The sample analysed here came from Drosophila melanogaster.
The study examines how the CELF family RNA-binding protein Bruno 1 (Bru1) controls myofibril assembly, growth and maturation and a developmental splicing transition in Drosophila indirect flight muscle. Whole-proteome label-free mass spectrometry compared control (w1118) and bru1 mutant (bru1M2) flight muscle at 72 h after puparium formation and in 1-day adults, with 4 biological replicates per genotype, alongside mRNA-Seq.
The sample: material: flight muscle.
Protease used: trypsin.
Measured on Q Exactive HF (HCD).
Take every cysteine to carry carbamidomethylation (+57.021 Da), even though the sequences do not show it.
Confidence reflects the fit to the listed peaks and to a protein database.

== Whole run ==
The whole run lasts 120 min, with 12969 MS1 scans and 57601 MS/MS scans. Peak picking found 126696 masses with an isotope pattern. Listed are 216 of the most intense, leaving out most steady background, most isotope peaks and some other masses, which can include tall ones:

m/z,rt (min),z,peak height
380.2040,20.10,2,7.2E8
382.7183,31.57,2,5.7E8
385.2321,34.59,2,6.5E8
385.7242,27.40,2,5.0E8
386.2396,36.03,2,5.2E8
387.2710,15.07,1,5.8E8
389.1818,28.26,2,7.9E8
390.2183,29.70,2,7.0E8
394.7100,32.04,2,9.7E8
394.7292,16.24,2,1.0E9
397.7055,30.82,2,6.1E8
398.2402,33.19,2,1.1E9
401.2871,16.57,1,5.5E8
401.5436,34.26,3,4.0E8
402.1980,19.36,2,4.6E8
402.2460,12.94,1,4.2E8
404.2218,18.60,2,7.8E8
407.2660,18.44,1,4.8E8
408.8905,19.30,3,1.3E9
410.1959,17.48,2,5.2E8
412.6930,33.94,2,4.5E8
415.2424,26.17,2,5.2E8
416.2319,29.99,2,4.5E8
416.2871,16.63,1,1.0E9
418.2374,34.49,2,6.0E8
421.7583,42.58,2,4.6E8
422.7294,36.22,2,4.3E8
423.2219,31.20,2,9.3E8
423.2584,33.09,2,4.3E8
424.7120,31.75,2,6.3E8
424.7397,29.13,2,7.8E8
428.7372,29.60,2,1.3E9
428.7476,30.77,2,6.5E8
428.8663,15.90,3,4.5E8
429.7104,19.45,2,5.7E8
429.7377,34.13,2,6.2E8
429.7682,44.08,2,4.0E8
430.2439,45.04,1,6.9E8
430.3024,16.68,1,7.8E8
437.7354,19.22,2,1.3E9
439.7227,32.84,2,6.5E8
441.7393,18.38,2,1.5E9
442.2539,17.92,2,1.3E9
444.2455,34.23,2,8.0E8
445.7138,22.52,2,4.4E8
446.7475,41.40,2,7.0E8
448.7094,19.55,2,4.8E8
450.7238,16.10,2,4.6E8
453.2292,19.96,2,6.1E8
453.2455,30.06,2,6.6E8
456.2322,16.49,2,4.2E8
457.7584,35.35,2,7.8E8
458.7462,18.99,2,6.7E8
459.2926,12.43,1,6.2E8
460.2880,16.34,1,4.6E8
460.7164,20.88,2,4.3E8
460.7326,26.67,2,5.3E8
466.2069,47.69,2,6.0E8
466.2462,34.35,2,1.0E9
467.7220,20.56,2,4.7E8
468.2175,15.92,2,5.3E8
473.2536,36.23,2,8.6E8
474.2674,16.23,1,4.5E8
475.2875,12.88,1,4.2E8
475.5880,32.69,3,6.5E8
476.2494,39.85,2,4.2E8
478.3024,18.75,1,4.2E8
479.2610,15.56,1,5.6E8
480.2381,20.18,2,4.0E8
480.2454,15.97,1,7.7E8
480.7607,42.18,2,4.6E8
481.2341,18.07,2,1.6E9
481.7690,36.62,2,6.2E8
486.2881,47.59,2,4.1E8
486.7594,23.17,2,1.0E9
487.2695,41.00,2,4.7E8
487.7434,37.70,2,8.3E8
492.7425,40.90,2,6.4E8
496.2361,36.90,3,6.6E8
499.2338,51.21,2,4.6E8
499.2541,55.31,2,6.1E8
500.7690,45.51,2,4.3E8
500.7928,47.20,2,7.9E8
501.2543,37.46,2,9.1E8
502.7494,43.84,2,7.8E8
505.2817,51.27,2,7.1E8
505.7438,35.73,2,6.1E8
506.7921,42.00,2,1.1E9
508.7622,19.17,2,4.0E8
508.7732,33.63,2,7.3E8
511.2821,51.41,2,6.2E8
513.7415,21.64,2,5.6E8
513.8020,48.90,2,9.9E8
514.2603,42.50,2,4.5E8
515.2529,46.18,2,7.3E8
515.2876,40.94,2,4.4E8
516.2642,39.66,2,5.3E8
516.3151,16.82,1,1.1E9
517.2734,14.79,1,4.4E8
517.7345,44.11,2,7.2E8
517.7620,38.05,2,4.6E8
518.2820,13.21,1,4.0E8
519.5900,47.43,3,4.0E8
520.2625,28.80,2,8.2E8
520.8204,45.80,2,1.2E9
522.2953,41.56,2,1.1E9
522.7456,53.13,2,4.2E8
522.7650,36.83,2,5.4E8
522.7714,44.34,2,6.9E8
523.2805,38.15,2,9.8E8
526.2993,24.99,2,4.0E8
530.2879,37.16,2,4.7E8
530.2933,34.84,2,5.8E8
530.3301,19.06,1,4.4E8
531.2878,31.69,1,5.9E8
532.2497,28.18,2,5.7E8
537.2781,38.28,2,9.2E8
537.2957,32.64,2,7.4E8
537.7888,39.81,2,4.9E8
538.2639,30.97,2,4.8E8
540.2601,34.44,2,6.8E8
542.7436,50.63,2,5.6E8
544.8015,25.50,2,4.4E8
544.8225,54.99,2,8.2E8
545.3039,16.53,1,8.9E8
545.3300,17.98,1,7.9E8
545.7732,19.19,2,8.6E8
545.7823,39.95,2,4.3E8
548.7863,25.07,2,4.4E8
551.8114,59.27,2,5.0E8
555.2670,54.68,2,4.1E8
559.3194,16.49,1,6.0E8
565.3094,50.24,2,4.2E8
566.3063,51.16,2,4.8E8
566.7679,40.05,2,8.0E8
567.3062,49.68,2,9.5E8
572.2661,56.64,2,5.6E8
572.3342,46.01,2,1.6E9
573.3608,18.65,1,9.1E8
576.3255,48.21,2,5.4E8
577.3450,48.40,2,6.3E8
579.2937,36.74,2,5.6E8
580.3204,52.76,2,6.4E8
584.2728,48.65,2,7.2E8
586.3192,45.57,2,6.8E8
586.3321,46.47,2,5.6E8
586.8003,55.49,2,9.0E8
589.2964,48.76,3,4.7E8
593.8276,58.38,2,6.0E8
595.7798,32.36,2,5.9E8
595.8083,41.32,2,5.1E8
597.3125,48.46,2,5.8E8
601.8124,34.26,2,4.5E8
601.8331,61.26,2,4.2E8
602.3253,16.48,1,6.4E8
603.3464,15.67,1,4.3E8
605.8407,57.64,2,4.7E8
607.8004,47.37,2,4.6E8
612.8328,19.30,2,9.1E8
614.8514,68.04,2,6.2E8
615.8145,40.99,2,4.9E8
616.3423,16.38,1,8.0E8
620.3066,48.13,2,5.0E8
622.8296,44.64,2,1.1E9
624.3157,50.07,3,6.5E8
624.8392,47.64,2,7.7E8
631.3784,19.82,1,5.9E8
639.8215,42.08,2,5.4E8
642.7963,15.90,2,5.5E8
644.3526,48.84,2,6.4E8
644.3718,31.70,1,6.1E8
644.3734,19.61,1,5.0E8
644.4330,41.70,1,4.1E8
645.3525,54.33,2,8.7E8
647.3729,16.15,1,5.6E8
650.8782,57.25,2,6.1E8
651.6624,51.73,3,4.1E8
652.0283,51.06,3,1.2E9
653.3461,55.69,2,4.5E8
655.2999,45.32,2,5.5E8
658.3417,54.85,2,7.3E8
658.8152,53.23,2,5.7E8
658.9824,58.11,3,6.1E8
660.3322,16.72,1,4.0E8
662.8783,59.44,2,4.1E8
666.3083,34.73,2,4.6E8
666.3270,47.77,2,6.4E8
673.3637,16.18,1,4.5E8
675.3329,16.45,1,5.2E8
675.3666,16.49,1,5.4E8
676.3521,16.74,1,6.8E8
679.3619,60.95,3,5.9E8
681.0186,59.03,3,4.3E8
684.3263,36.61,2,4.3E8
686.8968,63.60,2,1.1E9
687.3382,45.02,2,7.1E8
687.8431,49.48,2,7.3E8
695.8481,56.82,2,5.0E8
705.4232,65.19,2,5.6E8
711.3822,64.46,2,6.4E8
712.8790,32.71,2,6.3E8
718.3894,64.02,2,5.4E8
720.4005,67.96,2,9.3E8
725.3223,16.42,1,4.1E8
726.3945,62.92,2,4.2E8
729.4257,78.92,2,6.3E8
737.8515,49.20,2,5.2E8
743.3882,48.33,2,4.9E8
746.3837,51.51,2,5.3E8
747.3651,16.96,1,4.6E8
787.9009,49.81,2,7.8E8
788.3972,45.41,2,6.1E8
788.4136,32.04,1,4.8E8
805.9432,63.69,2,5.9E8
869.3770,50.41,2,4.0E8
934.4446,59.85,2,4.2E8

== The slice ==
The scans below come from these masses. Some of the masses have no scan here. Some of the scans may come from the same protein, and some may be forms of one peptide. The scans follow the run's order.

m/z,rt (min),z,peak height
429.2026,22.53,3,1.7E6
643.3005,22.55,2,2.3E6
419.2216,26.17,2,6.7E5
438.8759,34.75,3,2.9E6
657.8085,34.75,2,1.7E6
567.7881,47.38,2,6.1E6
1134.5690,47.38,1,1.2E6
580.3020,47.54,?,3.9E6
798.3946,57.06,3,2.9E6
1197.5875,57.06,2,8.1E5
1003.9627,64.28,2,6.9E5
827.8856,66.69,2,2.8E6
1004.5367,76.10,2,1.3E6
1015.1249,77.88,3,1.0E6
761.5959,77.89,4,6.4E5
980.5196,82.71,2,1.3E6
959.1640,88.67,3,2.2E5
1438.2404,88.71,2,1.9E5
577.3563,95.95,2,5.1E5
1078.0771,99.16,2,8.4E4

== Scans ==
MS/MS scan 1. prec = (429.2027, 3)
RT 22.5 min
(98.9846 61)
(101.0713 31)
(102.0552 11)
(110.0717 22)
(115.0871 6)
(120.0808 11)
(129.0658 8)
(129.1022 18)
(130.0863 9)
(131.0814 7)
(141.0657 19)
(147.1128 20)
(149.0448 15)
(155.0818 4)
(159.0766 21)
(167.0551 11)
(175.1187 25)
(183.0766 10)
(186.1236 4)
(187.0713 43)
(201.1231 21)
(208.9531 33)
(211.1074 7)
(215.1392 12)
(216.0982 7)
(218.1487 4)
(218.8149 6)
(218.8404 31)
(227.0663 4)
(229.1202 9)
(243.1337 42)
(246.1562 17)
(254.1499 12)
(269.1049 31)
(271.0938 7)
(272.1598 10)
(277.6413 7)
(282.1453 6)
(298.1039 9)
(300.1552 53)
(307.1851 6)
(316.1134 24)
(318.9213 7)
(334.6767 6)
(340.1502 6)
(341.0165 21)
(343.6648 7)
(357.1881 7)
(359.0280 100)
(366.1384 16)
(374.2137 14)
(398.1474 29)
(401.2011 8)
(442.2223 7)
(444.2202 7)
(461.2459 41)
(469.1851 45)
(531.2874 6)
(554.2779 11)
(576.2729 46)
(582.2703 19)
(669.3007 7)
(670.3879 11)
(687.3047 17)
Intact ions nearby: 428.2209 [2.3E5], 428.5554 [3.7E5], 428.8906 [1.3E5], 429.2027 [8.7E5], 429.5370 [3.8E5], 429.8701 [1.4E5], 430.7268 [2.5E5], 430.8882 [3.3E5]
Peptide matches:
1. MHEALQDSQAR - confident, 99%
From: IP12282p (CG13657, Q9VBT4)
Peaks accounted for:
| m/z | ion |
|---|---|
| 175.1187 | y1 |
| 246.1562 | y2 |
| 374.2137 | y3 |
| 461.2459 | y4 |
| 576.2729 | y5 |
| 269.1049 | b2 |
| 398.1474 | b3 |
| 469.1851 | b4 |
| 582.2703 | b5 |
| 357.1881 | y3-NH3 |
| 444.2202 | y4-NH3 |
| 687.3047 | y6-NH3 |
| 343.6648 | y6-H2O 2+ |
| 554.2779 | a5 |
| 101.0713 | immonium Q |
| 102.0552 | immonium E |
| 110.0717 | immonium H |

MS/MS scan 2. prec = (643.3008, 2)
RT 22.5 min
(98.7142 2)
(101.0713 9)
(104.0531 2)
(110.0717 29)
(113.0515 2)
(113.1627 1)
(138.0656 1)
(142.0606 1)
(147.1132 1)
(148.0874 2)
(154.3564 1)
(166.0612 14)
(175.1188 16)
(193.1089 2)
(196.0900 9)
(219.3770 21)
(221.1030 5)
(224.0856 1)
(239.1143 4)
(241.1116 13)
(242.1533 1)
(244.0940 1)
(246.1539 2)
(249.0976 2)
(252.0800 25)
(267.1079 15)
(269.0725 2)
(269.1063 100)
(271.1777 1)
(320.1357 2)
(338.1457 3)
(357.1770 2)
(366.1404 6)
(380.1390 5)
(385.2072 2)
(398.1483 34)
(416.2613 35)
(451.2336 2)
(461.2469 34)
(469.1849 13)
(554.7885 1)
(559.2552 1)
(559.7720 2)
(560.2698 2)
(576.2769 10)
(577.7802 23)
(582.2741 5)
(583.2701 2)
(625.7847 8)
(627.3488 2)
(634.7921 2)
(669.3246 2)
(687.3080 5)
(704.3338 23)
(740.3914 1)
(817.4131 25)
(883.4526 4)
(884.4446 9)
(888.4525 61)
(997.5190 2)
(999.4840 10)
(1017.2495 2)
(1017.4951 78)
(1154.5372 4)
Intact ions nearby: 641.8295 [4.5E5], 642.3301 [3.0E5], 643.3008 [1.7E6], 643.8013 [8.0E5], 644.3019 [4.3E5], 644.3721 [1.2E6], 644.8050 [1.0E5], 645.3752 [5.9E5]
The same neutral mass as scan 1, at another charge and at about the same time. Shared peaks include scan 1's b2, b3, b4, b5, y1, y2, y4 and y5.
Peptide matches:
1. MHEALQDSQAR - confident, 99%
From: IP12282p (CG13657, Q9VBT4)
Peaks accounted for:
| m/z | ion |
|---|---|
| 175.1188 | y1 |
| 246.1539 | y2 |
| 461.2469 | y4 |
| 576.2769 | y5 |
| 704.3338 | y6 |
| 817.4131 | y7 |
| 888.4525 | y8 |
| 1017.4951 | y9 |
| 577.7802 | y10 2+ |
| 269.1063 | b2 |
| 398.1483 | b3 |
| 469.1849 | b4 |
| 582.2741 | b5 |
| 687.3080 | y6-NH3 |
| 999.4840 | y9-H2O |
| 380.1390 | b3-H2O |
| 241.1116 | a2 |
| 634.7921 | parent-NH3 2+ |
| 239.1143 | internal HE-CO |
| 244.0940 | internal QD |
| 249.0976 | internal HE-H2O |
| 267.1079 | internal HE |
| 320.1357 | internal HEA-H2O |
| 338.1457 | internal HEA |
| 357.1770 | internal LQD |
| 101.0713 | immonium Q |
| 104.0531 | immonium M |
| 110.0717 | immonium H |

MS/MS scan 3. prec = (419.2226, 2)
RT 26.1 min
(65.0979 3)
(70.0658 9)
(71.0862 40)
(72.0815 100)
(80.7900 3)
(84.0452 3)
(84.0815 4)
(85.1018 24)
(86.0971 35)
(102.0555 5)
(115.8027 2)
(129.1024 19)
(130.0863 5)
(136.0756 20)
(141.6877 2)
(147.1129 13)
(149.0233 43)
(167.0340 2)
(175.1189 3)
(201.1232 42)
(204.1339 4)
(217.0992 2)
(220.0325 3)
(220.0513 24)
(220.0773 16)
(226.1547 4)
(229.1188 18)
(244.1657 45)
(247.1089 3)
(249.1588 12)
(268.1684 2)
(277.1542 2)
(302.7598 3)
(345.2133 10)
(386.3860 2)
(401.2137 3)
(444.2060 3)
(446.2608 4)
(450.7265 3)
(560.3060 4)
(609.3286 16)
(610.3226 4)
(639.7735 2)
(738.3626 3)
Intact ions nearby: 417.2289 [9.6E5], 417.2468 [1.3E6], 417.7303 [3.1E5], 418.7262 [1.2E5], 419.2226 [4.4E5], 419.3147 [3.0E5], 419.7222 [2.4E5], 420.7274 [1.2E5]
Peptide matches:
1. VEYTTPK - confident, 99%
From: IP12282p (CG13657, Q9VBT4)
Peaks accounted for:
| m/z | ion |
|---|---|
| 147.1129 | y1 |
| 244.1657 | y2 |
| 345.2133 | y3 |
| 446.2608 | y4 |
| 609.3286 | y5 |
| 738.3626 | y6 |
| 229.1188 | b2 |
| 129.1024 | y1-H2O |
| 130.0863 | y1-NH3 |
| 226.1547 | y2-H2O |
| 201.1232 | a2 |
| 70.0658 | immonium P |
| 72.0815 | immonium V |
| 84.0452 | immonium E-H2O |
| 84.0815 | immonium K-NH3 |
| 102.0555 | immonium E |
| 136.0756 | immonium Y |

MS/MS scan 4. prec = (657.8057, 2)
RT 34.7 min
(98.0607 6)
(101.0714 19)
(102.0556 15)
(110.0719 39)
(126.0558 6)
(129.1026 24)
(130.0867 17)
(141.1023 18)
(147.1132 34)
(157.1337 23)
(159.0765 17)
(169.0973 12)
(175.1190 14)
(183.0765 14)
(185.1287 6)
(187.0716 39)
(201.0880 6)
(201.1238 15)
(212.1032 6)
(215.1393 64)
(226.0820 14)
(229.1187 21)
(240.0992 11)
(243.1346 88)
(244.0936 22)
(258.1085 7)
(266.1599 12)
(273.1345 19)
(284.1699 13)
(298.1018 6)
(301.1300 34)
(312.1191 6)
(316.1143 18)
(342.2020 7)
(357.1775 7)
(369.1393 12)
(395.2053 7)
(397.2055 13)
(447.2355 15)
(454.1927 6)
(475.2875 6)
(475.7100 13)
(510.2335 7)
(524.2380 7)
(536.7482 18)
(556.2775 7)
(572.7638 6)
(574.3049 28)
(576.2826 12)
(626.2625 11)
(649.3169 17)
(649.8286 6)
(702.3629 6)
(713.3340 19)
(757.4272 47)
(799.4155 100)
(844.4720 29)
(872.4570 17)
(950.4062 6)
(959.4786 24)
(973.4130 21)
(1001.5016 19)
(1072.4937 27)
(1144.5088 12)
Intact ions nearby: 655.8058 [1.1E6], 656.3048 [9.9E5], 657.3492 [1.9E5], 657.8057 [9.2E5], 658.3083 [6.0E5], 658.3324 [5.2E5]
Peptide matches:
1. LEVEMHEYHK - fairly confident, 90%
From: IP12282p (CG13657, Q9VBT4)
Peaks accounted for:
| m/z | ion |
|---|---|
| 147.1132 | y1 |
| 284.1699 | y2 |
| 447.2355 | y3 |
| 576.2826 | y4 |
| 713.3340 | y5 |
| 357.1775 | y5 2+ |
| 973.4130 | y7 |
| 1072.4937 | y8 |
| 536.7482 | y8 2+ |
| 243.1346 | b2 |
| 342.2020 | b3 |
| 129.1026 | y1-H2O |
| 130.0867 | y1-NH3 |
| 266.1599 | y2-H2O |
| 215.1393 | a2 |
| 102.0556 | immonium E |
| 110.0719 | immonium H |

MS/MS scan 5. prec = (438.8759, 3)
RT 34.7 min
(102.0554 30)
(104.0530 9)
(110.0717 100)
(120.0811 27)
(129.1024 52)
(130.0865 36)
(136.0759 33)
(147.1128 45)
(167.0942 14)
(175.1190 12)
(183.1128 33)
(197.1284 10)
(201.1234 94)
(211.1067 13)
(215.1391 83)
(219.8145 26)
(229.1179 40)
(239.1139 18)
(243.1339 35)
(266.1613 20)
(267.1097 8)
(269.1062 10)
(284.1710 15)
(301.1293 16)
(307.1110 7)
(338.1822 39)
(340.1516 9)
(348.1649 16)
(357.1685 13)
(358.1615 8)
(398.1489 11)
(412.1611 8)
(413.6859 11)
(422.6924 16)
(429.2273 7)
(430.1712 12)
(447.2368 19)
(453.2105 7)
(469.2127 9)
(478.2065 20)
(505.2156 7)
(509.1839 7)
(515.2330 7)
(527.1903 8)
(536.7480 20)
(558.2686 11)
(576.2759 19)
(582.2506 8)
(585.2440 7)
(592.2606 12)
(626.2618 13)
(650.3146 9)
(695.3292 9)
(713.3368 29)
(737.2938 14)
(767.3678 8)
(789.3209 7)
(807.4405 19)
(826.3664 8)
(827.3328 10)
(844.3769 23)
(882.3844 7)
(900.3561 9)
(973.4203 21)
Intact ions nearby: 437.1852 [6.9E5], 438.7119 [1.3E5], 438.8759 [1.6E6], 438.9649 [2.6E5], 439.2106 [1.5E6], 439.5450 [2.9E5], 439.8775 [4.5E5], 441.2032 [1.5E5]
The same neutral mass as scan 4, in a different charge state and at about the same time. Shared peaks include scan 4's y1, y2, y3, y4, y5, y5 2+, y7 and y8 2+.
Peptide matches:
1. LEVEMHEYHK - confident, 99%
From: IP12282p (CG13657, Q9VBT4)
Peaks accounted for:
| m/z | ion |
|---|---|
| 147.1128 | y1 |
| 284.1710 | y2 |
| 447.2368 | y3 |
| 576.2759 | y4 |
| 713.3368 | y5 |
| 357.1685 | y5 2+ |
| 844.3769 | y6 |
| 422.6924 | y6 2+ |
| 973.4203 | y7 |
| 536.7480 | y8 2+ |
| 243.1339 | b2 |
| 129.1024 | y1-H2O |
| 130.0865 | y1-NH3 |
| 266.1613 | y2-H2O |
| 429.2273 | y3-H2O |
| 558.2686 | y4-H2O |
| 695.3292 | y5-H2O |
| 348.1649 | y5-H2O 2+ |
| 826.3664 | y6-H2O |
| 413.6859 | y6-H2O 2+ |
| 478.2065 | y7-H2O 2+ |
| 592.2606 | y9-H2O 2+ |
| 215.1391 | a2 |
| 201.1234 | internal EV-CO |
| 211.1067 | internal EV-H2O |
| 229.1179 | internal EV |
| 239.1139 | internal HE-CO |
| 267.1097 | internal HE |
| 269.1062 | internal MH |
| 301.1293 | internal YH |
| 340.1516 | internal EVE-H2O |
| 358.1615 | internal EVE |
| 398.1489 | internal EMH |
| 412.1611 | internal HEY-H2O |
| 430.1712 | internal HEY |
| 527.1903 | internal EMHE |
| 102.0554 | immonium E |
| 104.0530 | immonium M |
| 110.0717 | immonium H |
| 136.0759 | immonium Y |

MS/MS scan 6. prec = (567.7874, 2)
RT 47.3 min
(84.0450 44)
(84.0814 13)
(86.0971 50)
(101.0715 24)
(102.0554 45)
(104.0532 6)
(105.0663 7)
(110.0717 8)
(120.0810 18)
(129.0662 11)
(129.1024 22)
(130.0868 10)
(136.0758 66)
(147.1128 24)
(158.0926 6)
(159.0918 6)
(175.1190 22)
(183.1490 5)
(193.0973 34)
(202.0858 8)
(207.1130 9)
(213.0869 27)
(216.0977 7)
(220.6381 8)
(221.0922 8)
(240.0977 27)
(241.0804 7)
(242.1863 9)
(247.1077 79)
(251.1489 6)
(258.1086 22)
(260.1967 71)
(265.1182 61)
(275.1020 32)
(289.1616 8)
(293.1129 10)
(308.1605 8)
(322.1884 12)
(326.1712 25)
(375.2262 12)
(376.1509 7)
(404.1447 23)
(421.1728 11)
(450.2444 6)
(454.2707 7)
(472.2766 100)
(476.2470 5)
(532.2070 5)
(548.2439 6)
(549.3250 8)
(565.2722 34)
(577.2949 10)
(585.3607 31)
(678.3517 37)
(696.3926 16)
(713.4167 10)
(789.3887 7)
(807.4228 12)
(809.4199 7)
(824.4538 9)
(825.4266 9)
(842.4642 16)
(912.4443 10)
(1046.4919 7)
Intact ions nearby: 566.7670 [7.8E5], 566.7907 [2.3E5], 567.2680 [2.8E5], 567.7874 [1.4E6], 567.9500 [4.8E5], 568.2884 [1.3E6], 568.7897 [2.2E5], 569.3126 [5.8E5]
Peptide matches:
1. EYEQLPDLK - confident, 99%
From: IP12282p (CG13657, Q9VBT4)
Peaks accounted for:
| m/z | ion |
|---|---|
| 147.1128 | y1 |
| 260.1967 | y2 |
| 375.2262 | y3 |
| 472.2766 | y4 |
| 585.3607 | y5 |
| 713.4167 | y6 |
| 842.4642 | y7 |
| 293.1129 | b2 |
| 129.1024 | y1-H2O |
| 130.0868 | y1-NH3 |
| 242.1863 | y2-H2O |
| 454.2707 | y4-H2O |
| 696.3926 | y6-NH3 |
| 824.4538 | y7-H2O |
| 275.1020 | b2-H2O |
| 404.1447 | b3-H2O |
| 532.2070 | b4-H2O |
| 102.0554 | a1 |
| 265.1182 | a2 |
| 213.0869 | internal PD |
| 240.0977 | internal EQ-H2O |
| 258.1086 | internal EQ |
| 326.1712 | internal LPD |
| 421.1728 | internal YEQ |
| 84.0450 | immonium E-H2O |
| 84.0814 | immonium K-NH3 |
| 86.0971 | immonium L/I |
| 101.0715 | immonium Q |
| 136.0758 | immonium Y |

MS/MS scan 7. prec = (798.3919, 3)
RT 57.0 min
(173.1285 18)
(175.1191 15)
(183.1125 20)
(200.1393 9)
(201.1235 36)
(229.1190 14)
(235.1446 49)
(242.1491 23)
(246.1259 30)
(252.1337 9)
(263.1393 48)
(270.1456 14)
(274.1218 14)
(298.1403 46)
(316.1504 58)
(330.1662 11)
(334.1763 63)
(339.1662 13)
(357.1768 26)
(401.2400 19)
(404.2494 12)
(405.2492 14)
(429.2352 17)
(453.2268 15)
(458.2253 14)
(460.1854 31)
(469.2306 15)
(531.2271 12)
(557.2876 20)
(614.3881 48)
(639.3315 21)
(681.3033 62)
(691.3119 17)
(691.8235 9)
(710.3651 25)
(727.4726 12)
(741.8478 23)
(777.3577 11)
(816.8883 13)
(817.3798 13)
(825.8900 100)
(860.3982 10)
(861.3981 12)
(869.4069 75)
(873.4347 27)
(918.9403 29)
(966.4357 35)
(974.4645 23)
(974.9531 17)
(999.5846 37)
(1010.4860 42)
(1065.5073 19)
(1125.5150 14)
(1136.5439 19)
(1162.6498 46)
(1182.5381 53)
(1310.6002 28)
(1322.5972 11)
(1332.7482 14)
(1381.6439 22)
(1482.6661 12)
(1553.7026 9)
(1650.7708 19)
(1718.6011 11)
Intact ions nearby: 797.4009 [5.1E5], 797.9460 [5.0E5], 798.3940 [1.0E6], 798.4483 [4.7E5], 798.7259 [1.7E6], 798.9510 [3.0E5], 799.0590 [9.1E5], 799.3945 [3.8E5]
Peptide matches:
1. VTDLQVSPATAQGDHYASVMFR - confident, 99%
From: IP12282p (CG13657, Q9VBT4)
Peaks accounted for:
| m/z | ion |
|---|---|
| 175.1191 | y1 |
| 453.2268 | y3 |
| 639.3315 | y5 |
| 710.3651 | y6 |
| 873.4347 | y7 |
| 1010.4860 | y8 |
| 1125.5150 | y9 |
| 1182.5381 | y10 |
| 1310.6002 | y11 |
| 1381.6439 | y12 |
| 691.3119 | y12 2+ |
| 1482.6661 | y13 |
| 741.8478 | y13 2+ |
| 1553.7026 | y14 |
| 777.3577 | y14 2+ |
| 1650.7708 | y15 |
| 825.8900 | y15 2+ |
| 869.4069 | y16 2+ |
| 918.9403 | y17 2+ |
| 201.1235 | b2 |
| 316.1504 | b3 |
| 429.2352 | b4 |
| 557.2876 | b5 |
| 816.8883 | y15-H2O 2+ |
| 817.3798 | y15-NH3 2+ |
| 860.3982 | y16-H2O 2+ |
| 974.4645 | y18-NH3 2+ |
| 183.1125 | b2-H2O |
| 298.1403 | b3-H2O |
| 173.1285 | a2 |
| 401.2400 | a4 |
| 229.1190 | internal DL |
| 242.1491 | internal LQ |
| 252.1337 | internal PAT-H2O |
| 270.1456 | internal PAT |
| 330.1662 | internal TDL |
| 357.1768 | internal DLQ |
| 458.2253 | internal TDLQ |
Probable second peptide in the scan: YVAVYGSQLPIGTVK [z=2] - b2 263.1393, b3 334.1763, y4 404.2494, y6 614.3881, y7 727.4726, y10 999.5846, y11 1162.6498, y13 1332.7482

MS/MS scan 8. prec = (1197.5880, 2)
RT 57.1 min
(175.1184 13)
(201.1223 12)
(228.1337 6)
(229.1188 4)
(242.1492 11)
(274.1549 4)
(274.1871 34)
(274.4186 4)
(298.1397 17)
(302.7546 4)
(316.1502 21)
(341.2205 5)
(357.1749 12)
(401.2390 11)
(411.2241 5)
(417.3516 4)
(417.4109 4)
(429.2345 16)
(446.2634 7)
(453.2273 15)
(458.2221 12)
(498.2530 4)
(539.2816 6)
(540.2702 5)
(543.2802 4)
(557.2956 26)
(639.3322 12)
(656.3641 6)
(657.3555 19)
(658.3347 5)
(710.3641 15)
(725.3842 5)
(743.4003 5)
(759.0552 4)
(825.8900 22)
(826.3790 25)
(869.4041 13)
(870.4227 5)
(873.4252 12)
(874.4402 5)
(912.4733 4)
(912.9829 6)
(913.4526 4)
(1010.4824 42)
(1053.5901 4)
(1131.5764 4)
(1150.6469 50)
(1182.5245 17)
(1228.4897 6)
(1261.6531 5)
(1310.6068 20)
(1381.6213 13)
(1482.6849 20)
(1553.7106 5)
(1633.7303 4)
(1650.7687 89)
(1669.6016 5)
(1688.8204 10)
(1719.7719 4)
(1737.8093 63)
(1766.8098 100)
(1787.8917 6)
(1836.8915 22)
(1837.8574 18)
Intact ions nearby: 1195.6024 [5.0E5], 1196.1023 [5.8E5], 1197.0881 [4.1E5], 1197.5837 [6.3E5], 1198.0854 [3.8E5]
Peptide matches:
1. VTDLQVSPATAQGDHYASVMFR isolated at M+1 - confident, 99%
From: IP12282p (CG13657, Q9VBT4)
Peaks accounted for:
| m/z | ion |
|---|---|
| 175.1184 | y1 |
| 453.2273 | y3 |
| 639.3322 | y5 |
| 710.3641 | y6 |
| 873.4252 | y7 |
| 1010.4824 | y8 |
| 1182.5245 | y10 |
| 1310.6068 | y11 |
| 1381.6213 | y12 |
| 1482.6849 | y13 |
| 1553.7106 | y14 |
| 1650.7687 | y15 |
| 825.8900 | y15 2+ |
| 1737.8093 | y16 |
| 869.4041 | y16 2+ |
| 1836.8915 | y17 |
| 201.1223 | b2 |
| 316.1502 | b3 |
| 429.2345 | b4 |
| 557.2956 | b5 |
| 656.3641 | b6 |
| 743.4003 | b7 |
| 1633.7303 | y15-NH3 |
| 1719.7719 | y16-H2O |
| 298.1397 | b3-H2O |
| 411.2241 | b4-H2O |
| 539.2816 | b5-H2O |
| 540.2702 | b5-NH3 |
| 725.3842 | b7-H2O |
| 401.2390 | a4 |
| 228.1337 | internal QV |
| 229.1188 | internal DL |
| 242.1492 | internal LQ |
| 341.2205 | internal LQV |
| 357.1749 | internal DLQ |
| 458.2221 | internal TDLQ |

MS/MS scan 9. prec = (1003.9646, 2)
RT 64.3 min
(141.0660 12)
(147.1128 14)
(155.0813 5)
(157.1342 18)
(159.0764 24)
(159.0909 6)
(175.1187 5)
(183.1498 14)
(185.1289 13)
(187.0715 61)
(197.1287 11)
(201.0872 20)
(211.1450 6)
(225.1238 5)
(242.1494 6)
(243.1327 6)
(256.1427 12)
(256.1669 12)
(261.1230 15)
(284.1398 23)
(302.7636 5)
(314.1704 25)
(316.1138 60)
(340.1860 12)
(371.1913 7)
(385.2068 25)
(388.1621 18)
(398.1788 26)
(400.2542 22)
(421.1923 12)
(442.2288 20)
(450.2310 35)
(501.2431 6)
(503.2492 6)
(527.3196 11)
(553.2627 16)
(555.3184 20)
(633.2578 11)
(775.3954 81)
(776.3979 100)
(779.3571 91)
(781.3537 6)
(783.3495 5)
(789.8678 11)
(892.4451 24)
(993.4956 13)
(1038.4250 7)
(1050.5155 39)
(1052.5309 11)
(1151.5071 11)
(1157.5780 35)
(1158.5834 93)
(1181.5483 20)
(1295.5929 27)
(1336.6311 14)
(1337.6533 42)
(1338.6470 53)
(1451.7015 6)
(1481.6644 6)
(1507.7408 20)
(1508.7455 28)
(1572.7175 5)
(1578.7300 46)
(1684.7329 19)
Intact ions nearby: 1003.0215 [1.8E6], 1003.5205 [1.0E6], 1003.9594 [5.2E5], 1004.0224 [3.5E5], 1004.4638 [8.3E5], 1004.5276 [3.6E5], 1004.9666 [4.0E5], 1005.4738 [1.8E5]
Peptide matches:
1. GEEIPWNMGTLPEYQDK - confident, 99%
From: LD24657p (DmP29, Q9W0X3)
Peaks accounted for:
| m/z | ion |
|---|---|
| 147.1128 | y1 |
| 553.2627 | y4 |
| 779.3571 | y6 |
| 892.4451 | y7 |
| 993.4956 | y8 |
| 1050.5155 | y9 |
| 1181.5483 | y10 |
| 1295.5929 | y11 |
| 1481.6644 | y12 |
| 1578.7300 | y13 |
| 789.8678 | y13 2+ |
| 187.0715 | b2 |
| 316.1138 | b3 |
| 781.3537 | y13-NH3 2+ |
| 159.0764 | a2 |
| 340.1860 | internal EIP |
| 503.2492 | internal LPEY |
| 159.0909 | immonium W |

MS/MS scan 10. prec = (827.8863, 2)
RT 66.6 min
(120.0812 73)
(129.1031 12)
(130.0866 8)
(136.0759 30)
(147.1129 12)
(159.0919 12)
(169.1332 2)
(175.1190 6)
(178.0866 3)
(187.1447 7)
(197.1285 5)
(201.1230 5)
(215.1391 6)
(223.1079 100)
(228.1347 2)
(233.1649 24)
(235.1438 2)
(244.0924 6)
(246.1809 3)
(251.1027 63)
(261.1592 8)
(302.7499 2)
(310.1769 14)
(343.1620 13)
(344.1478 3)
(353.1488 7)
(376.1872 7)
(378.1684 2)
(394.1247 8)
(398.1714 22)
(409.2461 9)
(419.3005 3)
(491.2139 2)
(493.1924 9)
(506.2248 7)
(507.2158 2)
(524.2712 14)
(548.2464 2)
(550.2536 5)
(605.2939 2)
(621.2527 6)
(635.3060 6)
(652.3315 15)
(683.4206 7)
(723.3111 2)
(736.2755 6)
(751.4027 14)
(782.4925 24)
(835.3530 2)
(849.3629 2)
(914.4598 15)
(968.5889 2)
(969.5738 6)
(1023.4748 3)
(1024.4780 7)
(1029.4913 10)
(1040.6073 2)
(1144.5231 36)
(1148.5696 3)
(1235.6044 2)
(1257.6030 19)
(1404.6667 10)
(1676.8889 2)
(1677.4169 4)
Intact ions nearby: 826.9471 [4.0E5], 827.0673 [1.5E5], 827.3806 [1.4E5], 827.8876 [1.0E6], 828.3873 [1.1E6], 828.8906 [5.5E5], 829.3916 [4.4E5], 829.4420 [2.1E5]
Peptide matches:
1. SYFLDDYVQDVYK - confident, 99%
From: IP12282p (CG13657, Q9VBT4)
Peaks accounted for:
| m/z | ion |
|---|---|
| 147.1129 | y1 |
| 310.1769 | y2 |
| 409.2461 | y3 |
| 524.2712 | y4 |
| 652.3315 | y5 |
| 751.4027 | y6 |
| 914.4598 | y7 |
| 1029.4913 | y8 |
| 1144.5231 | y9 |
| 1257.6030 | y10 |
| 1404.6667 | y11 |
| 251.1027 | b2 |
| 398.1714 | b3 |
| 129.1031 | y1-H2O |
| 130.0866 | y1-NH3 |
| 635.3060 | y5-NH3 |
| 223.1079 | a2 |
| 228.1347 | internal VQ |
| 233.1649 | internal FL-CO |
| 244.0924 | internal QD |
| 261.1592 | internal FL |
| 343.1620 | internal VQD |
| 344.1478 | internal LDD |
| 376.1872 | internal FLD |
| 378.1684 | internal DYV |
| 394.1247 | internal DDY |
| 491.2139 | internal FLDD |
| 493.1924 | internal DDYV |
| 506.2248 | internal DYVQ |
| 120.0812 | immonium F |
| 136.0759 | immonium Y |

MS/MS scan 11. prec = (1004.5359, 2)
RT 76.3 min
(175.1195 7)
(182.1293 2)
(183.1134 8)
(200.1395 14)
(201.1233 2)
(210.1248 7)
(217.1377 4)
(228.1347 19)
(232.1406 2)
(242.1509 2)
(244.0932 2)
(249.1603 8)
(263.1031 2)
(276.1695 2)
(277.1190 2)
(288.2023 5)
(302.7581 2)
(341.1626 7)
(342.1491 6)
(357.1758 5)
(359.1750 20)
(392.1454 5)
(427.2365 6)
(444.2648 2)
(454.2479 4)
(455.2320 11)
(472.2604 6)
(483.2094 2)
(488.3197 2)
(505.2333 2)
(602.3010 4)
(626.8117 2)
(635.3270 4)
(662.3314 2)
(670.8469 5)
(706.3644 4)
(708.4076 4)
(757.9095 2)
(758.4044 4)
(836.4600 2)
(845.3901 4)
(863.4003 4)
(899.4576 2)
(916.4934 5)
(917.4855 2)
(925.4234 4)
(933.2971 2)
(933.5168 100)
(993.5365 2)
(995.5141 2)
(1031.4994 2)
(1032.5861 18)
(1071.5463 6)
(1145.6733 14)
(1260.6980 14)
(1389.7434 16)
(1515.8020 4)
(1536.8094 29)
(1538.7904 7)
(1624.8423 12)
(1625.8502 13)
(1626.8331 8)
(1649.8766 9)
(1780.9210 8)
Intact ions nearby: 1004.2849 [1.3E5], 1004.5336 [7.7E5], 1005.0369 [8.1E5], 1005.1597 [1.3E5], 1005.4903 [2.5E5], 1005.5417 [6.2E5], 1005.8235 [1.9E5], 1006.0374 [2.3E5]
Peptide matches:
1. QVMIFEDLVPQGYTVIR - confident, 99%
From: IP12282p (CG13657, Q9VBT4)
Peaks accounted for:
| m/z | ion |
|---|---|
| 175.1195 | y1 |
| 288.2023 | y2 |
| 488.3197 | y4 |
| 708.4076 | y6 |
| 836.4600 | y7 |
| 933.5168 | y8 |
| 1032.5861 | y9 |
| 1145.6733 | y10 |
| 1260.6980 | y11 |
| 1389.7434 | y12 |
| 1536.8094 | y13 |
| 1649.8766 | y14 |
| 1780.9210 | y15 |
| 228.1347 | b2 |
| 359.1750 | b3 |
| 472.2604 | b4 |
| 863.4003 | b7 |
| 916.4934 | y8-NH3 |
| 210.1248 | b2-H2O |
| 341.1626 | b3-H2O |
| 342.1491 | b3-NH3 |
| 454.2479 | b4-H2O |
| 455.2320 | b4-NH3 |
| 602.3010 | b5-NH3 |
| 845.3901 | b7-H2O |
| 200.1395 | a2 |
| 444.2648 | a4 |
| 183.1134 | internal TV-H2O |
| 201.1233 | internal TV |
| 277.1190 | internal FE |
| 392.1454 | internal FED |
| 505.2333 | internal IFED |

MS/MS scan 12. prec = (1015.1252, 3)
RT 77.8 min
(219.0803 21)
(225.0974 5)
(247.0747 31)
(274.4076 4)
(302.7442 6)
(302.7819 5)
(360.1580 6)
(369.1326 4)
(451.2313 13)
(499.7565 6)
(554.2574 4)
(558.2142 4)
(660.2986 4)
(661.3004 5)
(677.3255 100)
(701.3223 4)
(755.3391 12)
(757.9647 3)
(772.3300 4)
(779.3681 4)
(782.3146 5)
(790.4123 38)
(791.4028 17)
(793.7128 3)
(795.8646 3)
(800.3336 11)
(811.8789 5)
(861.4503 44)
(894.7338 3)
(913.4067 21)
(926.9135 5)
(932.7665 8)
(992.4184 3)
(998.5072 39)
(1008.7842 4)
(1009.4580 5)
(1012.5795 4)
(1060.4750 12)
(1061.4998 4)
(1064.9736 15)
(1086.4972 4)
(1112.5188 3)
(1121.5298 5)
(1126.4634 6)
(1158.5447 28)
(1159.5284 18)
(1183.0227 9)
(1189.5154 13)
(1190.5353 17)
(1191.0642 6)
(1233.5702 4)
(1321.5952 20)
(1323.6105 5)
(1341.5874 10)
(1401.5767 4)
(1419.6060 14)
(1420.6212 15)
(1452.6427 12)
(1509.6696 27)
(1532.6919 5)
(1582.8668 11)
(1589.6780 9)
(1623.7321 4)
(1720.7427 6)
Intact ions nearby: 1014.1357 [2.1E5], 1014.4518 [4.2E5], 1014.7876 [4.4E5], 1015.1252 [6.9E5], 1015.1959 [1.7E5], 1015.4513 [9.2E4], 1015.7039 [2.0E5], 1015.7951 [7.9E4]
Peptide matches:
1. DMLSESHLFETEIGMYCHALPEFER isolated at M+2 - confident, 99%
From: IP12282p (CG13657, Q9VBT4)
Peaks accounted for:
| m/z | ion |
|---|---|
| 451.2313 | y3 |
| 677.3255 | y5 |
| 790.4123 | y6 |
| 861.4503 | y7 |
| 998.5072 | y8 |
| 499.7565 | y8 2+ |
| 1158.5447 | y9 |
| 1321.5952 | y10 |
| 661.3004 | y10 2+ |
| 1452.6427 | y11 |
| 1509.6696 | y12 |
| 755.3391 | y12 2+ |
| 811.8789 | y13 2+ |
| 926.9135 | y15 2+ |
| 1064.9736 | y17 2+ |
| 1121.5298 | y18 2+ |
| 1233.5702 | y20 2+ |
| 1341.5874 | y22 2+ |
| 894.7338 | y22 3+ |
| 247.0747 | b2 |
| 360.1580 | b3 |
| 800.3336 | b7 |
| 913.4067 | b8 |
| 1060.4750 | b9 |
| 1189.5154 | b10 |
| 1419.6060 | b12 |
| 1532.6919 | b13 |
| 1720.7427 | b15 |
| 1126.4634 | b19 2+ |
| 1183.0227 | b20 2+ |
| 660.2986 | y5-NH3 |
| 1112.5188 | y18-H2O 2+ |
| 558.2142 | b5-H2O |
| 782.3146 | b7-H2O |
| 1401.5767 | b12-H2O |
| 219.0803 | a2 |
| 772.3300 | a7 |
| 1008.7842 | parent-NH3 3+ |
| 225.0974 | internal SH |
| 369.1326 | internal CHA |
| 1420.6212 | b12 isotope |

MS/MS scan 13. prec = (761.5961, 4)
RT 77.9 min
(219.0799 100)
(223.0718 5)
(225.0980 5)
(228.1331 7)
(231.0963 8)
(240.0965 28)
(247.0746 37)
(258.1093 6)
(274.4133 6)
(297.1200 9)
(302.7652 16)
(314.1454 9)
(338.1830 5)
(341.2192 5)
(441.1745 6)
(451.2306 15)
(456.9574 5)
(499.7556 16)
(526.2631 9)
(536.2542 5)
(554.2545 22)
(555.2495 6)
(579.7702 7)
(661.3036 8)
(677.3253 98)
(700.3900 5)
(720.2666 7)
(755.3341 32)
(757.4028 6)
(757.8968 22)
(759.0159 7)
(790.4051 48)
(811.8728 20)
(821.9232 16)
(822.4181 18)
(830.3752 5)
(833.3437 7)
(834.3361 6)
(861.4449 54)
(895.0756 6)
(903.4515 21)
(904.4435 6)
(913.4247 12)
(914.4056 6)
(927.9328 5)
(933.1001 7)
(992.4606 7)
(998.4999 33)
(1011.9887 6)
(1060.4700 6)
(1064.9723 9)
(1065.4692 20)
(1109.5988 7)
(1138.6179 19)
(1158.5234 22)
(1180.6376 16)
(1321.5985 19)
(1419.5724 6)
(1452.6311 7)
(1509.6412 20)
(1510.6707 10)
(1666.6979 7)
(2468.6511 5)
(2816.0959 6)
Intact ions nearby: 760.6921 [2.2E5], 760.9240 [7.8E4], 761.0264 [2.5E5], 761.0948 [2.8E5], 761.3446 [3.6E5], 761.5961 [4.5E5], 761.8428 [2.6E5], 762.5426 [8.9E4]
Peptide matches:
1. DMLSESHLFETEIGMYCHALPEFER isolated at M+2 - confident, 99%
From: IP12282p (CG13657, Q9VBT4)
Peaks accounted for:
| m/z | ion |
|---|---|
| 451.2306 | y3 |
| 677.3253 | y5 |
| 790.4051 | y6 |
| 861.4449 | y7 |
| 998.4999 | y8 |
| 499.7556 | y8 2+ |
| 1158.5234 | y9 |
| 579.7702 | y9 2+ |
| 1321.5985 | y10 |
| 661.3036 | y10 2+ |
| 1452.6311 | y11 |
| 1509.6412 | y12 |
| 755.3341 | y12 2+ |
| 811.8728 | y13 2+ |
| 1064.9723 | y17 2+ |
| 247.0746 | b2 |
| 1060.4700 | b9 |
| 219.0799 | a2 |
| 225.0980 | internal SH |
| 231.0963 | internal ET |
| 338.1830 | internal SHL |
| 441.1745 | internal SESH |
| 1065.4692 | y17 2+ isotope |

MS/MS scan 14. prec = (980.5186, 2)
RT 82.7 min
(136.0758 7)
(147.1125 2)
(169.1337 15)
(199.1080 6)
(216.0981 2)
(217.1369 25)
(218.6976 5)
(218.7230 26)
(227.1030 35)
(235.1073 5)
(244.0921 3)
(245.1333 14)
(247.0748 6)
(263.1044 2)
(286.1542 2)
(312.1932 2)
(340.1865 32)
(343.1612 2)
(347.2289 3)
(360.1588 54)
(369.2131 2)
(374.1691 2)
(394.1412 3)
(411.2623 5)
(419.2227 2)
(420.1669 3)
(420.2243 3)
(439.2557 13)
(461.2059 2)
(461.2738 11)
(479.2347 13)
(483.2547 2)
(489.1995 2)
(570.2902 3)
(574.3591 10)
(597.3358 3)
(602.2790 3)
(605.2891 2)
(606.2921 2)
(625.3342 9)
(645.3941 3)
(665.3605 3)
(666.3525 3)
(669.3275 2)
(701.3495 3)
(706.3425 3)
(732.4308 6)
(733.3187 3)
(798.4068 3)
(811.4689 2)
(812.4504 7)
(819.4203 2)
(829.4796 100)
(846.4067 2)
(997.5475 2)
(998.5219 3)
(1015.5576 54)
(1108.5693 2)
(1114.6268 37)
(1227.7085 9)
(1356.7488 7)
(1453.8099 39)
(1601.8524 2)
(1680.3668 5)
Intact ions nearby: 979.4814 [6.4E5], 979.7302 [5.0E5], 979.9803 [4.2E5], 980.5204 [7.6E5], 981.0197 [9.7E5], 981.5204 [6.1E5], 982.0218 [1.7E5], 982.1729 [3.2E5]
Peptide matches:
1. LMDFPEIVWPSALNSLK - confident, 99%
From: LD24657p (DmP29, Q9W0X3)
Peaks accounted for:
| m/z | ion |
|---|---|
| 147.1125 | y1 |
| 347.2289 | y3 |
| 461.2738 | y4 |
| 574.3591 | y5 |
| 645.3941 | y6 |
| 732.4308 | y7 |
| 829.4796 | y8 |
| 1015.5576 | y9 |
| 1114.6268 | y10 |
| 1227.7085 | y11 |
| 1356.7488 | y12 |
| 1453.8099 | y13 |
| 245.1333 | b2 |
| 360.1588 | b3 |
| 733.3187 | b6 |
| 846.4067 | b7 |
| 811.4689 | y8-H2O |
| 812.4504 | y8-NH3 |
| 997.5475 | y9-H2O |
| 998.5219 | y9-NH3 |
| 217.1369 | a2 |
| 199.1080 | internal PE-CO |
| 227.1030 | internal PE |
| 235.1073 | internal DF-CO |
| 247.0748 | internal MD |
| 263.1044 | internal DF |
| 286.1542 | internal VW |
| 340.1865 | internal PEI |
| 369.2131 | internal PSAL |
| 374.1691 | internal FPE |
| 394.1412 | internal MDF |
| 439.2557 | internal PEIV |
| 483.2547 | internal PSALN |
| 489.1995 | internal DFPE |
| 570.2902 | internal PSALNS |
| 625.3342 | internal PEIVW |

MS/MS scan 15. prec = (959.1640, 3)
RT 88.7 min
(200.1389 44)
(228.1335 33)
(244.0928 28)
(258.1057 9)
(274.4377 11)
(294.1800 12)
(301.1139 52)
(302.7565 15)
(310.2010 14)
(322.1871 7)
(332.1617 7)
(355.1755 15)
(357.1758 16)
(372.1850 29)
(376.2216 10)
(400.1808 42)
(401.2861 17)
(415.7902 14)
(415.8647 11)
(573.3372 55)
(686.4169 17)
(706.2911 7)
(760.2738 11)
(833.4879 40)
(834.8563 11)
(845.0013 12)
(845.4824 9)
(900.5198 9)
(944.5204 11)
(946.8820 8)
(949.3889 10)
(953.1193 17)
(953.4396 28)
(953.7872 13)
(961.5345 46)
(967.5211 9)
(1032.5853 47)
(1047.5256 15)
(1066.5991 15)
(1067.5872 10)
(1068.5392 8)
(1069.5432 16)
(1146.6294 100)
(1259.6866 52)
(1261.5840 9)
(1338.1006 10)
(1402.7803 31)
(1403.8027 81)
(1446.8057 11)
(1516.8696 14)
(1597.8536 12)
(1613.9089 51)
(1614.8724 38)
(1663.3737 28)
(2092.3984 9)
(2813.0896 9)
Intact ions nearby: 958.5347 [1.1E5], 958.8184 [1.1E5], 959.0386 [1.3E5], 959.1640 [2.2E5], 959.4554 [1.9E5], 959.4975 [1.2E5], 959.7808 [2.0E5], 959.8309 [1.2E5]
Peptide matches:
1. NIEYNADELQAPAWLNAQFIGDILR isolated at M+1 - fairly confident, 90%
From: IP12282p (CG13657, Q9VBT4)
Peaks accounted for:
| m/z | ion |
|---|---|
| 401.2861 | y3 |
| 573.3372 | y5 |
| 686.4169 | y6 |
| 833.4879 | y7 |
| 961.5345 | y8 |
| 1032.5853 | y9 |
| 1146.6294 | y10 |
| 1259.6866 | y11 |
| 1613.9089 | y14 |
| 228.1335 | b2 |
| 357.1758 | b3 |
| 949.3889 | b8 |
| 1261.5840 | b11 |
| 944.5204 | y8-NH3 |
| 200.1389 | a2 |
| 301.1139 | internal NAD |
| 355.1755 | internal PAW |

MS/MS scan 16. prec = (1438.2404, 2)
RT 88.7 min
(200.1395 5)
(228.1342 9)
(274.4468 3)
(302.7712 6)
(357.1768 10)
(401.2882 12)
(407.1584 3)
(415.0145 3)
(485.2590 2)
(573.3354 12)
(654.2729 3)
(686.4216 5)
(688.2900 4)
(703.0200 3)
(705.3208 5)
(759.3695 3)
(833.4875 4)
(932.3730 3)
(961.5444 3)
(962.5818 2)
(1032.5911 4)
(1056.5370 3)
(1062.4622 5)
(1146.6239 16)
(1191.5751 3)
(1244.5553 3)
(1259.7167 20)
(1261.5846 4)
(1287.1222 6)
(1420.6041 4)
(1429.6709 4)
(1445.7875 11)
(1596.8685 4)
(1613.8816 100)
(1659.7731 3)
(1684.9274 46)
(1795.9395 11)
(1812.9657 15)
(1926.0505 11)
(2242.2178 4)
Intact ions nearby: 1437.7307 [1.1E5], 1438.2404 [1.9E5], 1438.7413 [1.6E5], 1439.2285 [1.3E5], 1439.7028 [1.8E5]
Peptide matches:
1. NIEYNADELQAPAWLNAQFIGDILR isolated at M+1 - fairly confident, 90%
From: IP12282p (CG13657, Q9VBT4)
Peaks accounted for:
| m/z | ion |
|---|---|
| 401.2882 | y3 |
| 573.3354 | y5 |
| 686.4216 | y6 |
| 833.4875 | y7 |
| 961.5444 | y8 |
| 1032.5911 | y9 |
| 1146.6239 | y10 |
| 1259.7167 | y11 |
| 1445.7875 | y12 |
| 1613.8816 | y14 |
| 1684.9274 | y15 |
| 1812.9657 | y16 |
| 1926.0505 | y17 |
| 228.1342 | b2 |
| 357.1768 | b3 |
| 705.3208 | b6 |
| 1062.4622 | b9 |
| 1261.5846 | b11 |
| 1429.6709 | b13 |
| 1596.8685 | y14-NH3 |
| 1795.9395 | y16-NH3 |
| 688.2900 | b6-NH3 |
| 932.3730 | b8-NH3 |
| 1244.5553 | b11-NH3 |
| 200.1395 | a2 |
| 407.1584 | internal EYN |

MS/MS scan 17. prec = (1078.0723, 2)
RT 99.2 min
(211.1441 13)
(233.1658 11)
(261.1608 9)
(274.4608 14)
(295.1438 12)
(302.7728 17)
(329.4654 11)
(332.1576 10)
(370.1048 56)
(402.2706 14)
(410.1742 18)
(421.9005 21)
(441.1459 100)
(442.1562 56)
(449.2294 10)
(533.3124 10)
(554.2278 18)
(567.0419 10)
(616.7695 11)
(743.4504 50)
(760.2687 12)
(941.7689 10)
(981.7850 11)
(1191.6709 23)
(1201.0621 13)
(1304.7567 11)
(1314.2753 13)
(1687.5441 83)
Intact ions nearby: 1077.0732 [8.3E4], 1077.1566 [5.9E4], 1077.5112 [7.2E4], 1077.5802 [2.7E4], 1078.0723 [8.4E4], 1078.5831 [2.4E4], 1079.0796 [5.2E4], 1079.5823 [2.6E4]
Peptide matches:
1. YYDFFLISTFLPIMVGVK isolated at M+2 - fairly confident, 90%
From: IP12282p (CG13657, Q9VBT4)
Peaks accounted for:
| m/z | ion |
|---|---|
| 402.2706 | y4 |
| 533.3124 | y5 |
| 743.4504 | y7 |
| 1191.6709 | y11 |
| 1304.7567 | y12 |
| 442.1562 | b3 |

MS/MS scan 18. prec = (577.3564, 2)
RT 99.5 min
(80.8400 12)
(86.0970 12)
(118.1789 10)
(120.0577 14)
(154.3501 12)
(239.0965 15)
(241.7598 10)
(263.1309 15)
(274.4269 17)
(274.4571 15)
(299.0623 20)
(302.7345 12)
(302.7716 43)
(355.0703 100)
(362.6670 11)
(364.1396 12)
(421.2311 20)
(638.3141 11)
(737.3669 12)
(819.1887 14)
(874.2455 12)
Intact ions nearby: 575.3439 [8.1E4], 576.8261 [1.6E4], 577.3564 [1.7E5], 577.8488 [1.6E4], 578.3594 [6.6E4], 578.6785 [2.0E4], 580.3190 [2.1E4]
Peptide matches:
1. LPRPLRKHH - tentative, 40%
2. something else - tentative, 60%
From: GH07892p (Dmel\CG8568, Q9VX49), if the peptide is right
Peaks accounted for:
| m/z | ion |
|---|---|
| 421.2311 | y3 |
| 86.0970 | immonium L/I |

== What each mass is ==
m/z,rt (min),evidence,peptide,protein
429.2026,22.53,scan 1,MHEALQDSQAR,IP12282p (Q9VBT4)
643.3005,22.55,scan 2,MHEALQDSQAR,IP12282p (Q9VBT4)
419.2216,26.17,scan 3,VEYTTPK,IP12282p (Q9VBT4)
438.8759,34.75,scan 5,LEVEMHEYHK,IP12282p (Q9VBT4)
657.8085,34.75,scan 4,LEVEMHEYHK,IP12282p (Q9VBT4)
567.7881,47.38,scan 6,EYEQLPDLK,IP12282p (Q9VBT4)
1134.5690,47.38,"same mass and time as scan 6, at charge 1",EYEQLPDLK,IP12282p (Q9VBT4)
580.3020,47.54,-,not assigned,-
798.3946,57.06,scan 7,VTDLQVSPATAQGDHYASVMFR,IP12282p (Q9VBT4)
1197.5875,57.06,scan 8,VTDLQVSPATAQGDHYASVMFR isolated at M+1,IP12282p (Q9VBT4)
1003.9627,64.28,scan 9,GEEIPWNMGTLPEYQDK,DmP29
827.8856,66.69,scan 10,SYFLDDYVQDVYK,IP12282p (Q9VBT4)
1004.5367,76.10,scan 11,QVMIFEDLVPQGYTVIR,IP12282p (Q9VBT4)
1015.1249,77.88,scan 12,DMLSESHLFETEIGMYCHALPEFER isolated at M+2,IP12282p (Q9VBT4)
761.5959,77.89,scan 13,DMLSESHLFETEIGMYCHALPEFER isolated at M+2,IP12282p (Q9VBT4)
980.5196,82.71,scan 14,LMDFPEIVWPSALNSLK,DmP29
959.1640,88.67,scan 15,NIEYNADELQAPAWLNAQFIGDILR isolated at M+1,IP12282p (Q9VBT4)
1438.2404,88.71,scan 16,NIEYNADELQAPAWLNAQFIGDILR isolated at M+1,IP12282p (Q9VBT4)
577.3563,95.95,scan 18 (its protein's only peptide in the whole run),LPRPLRKHH (only a guess),"GH07892p (Q9VX49), if the peptide is right (rests on one peptide)"
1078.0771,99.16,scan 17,YYDFFLISTFLPIMVGVK isolated at M+2,IP12282p (Q9VBT4)

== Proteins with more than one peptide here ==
- Scans 1, 2, 3, 4, 5, 6, 7, 8, 10, 11, 12, 13, 15, 16 and 17: 10 peptides of IP12282p (CG13657, Q9VBT4). These scans cover residues 5-60, 63-69, 90-114, 138-154, 242-251, 358-375, 381-391 and 394-406 of its 420 residues.
- Scans 9 and 14: 2 peptides of LD24657p (DmP29, Q9W0X3). These scans cover residues 71-87 and 209-225 of its 263 residues.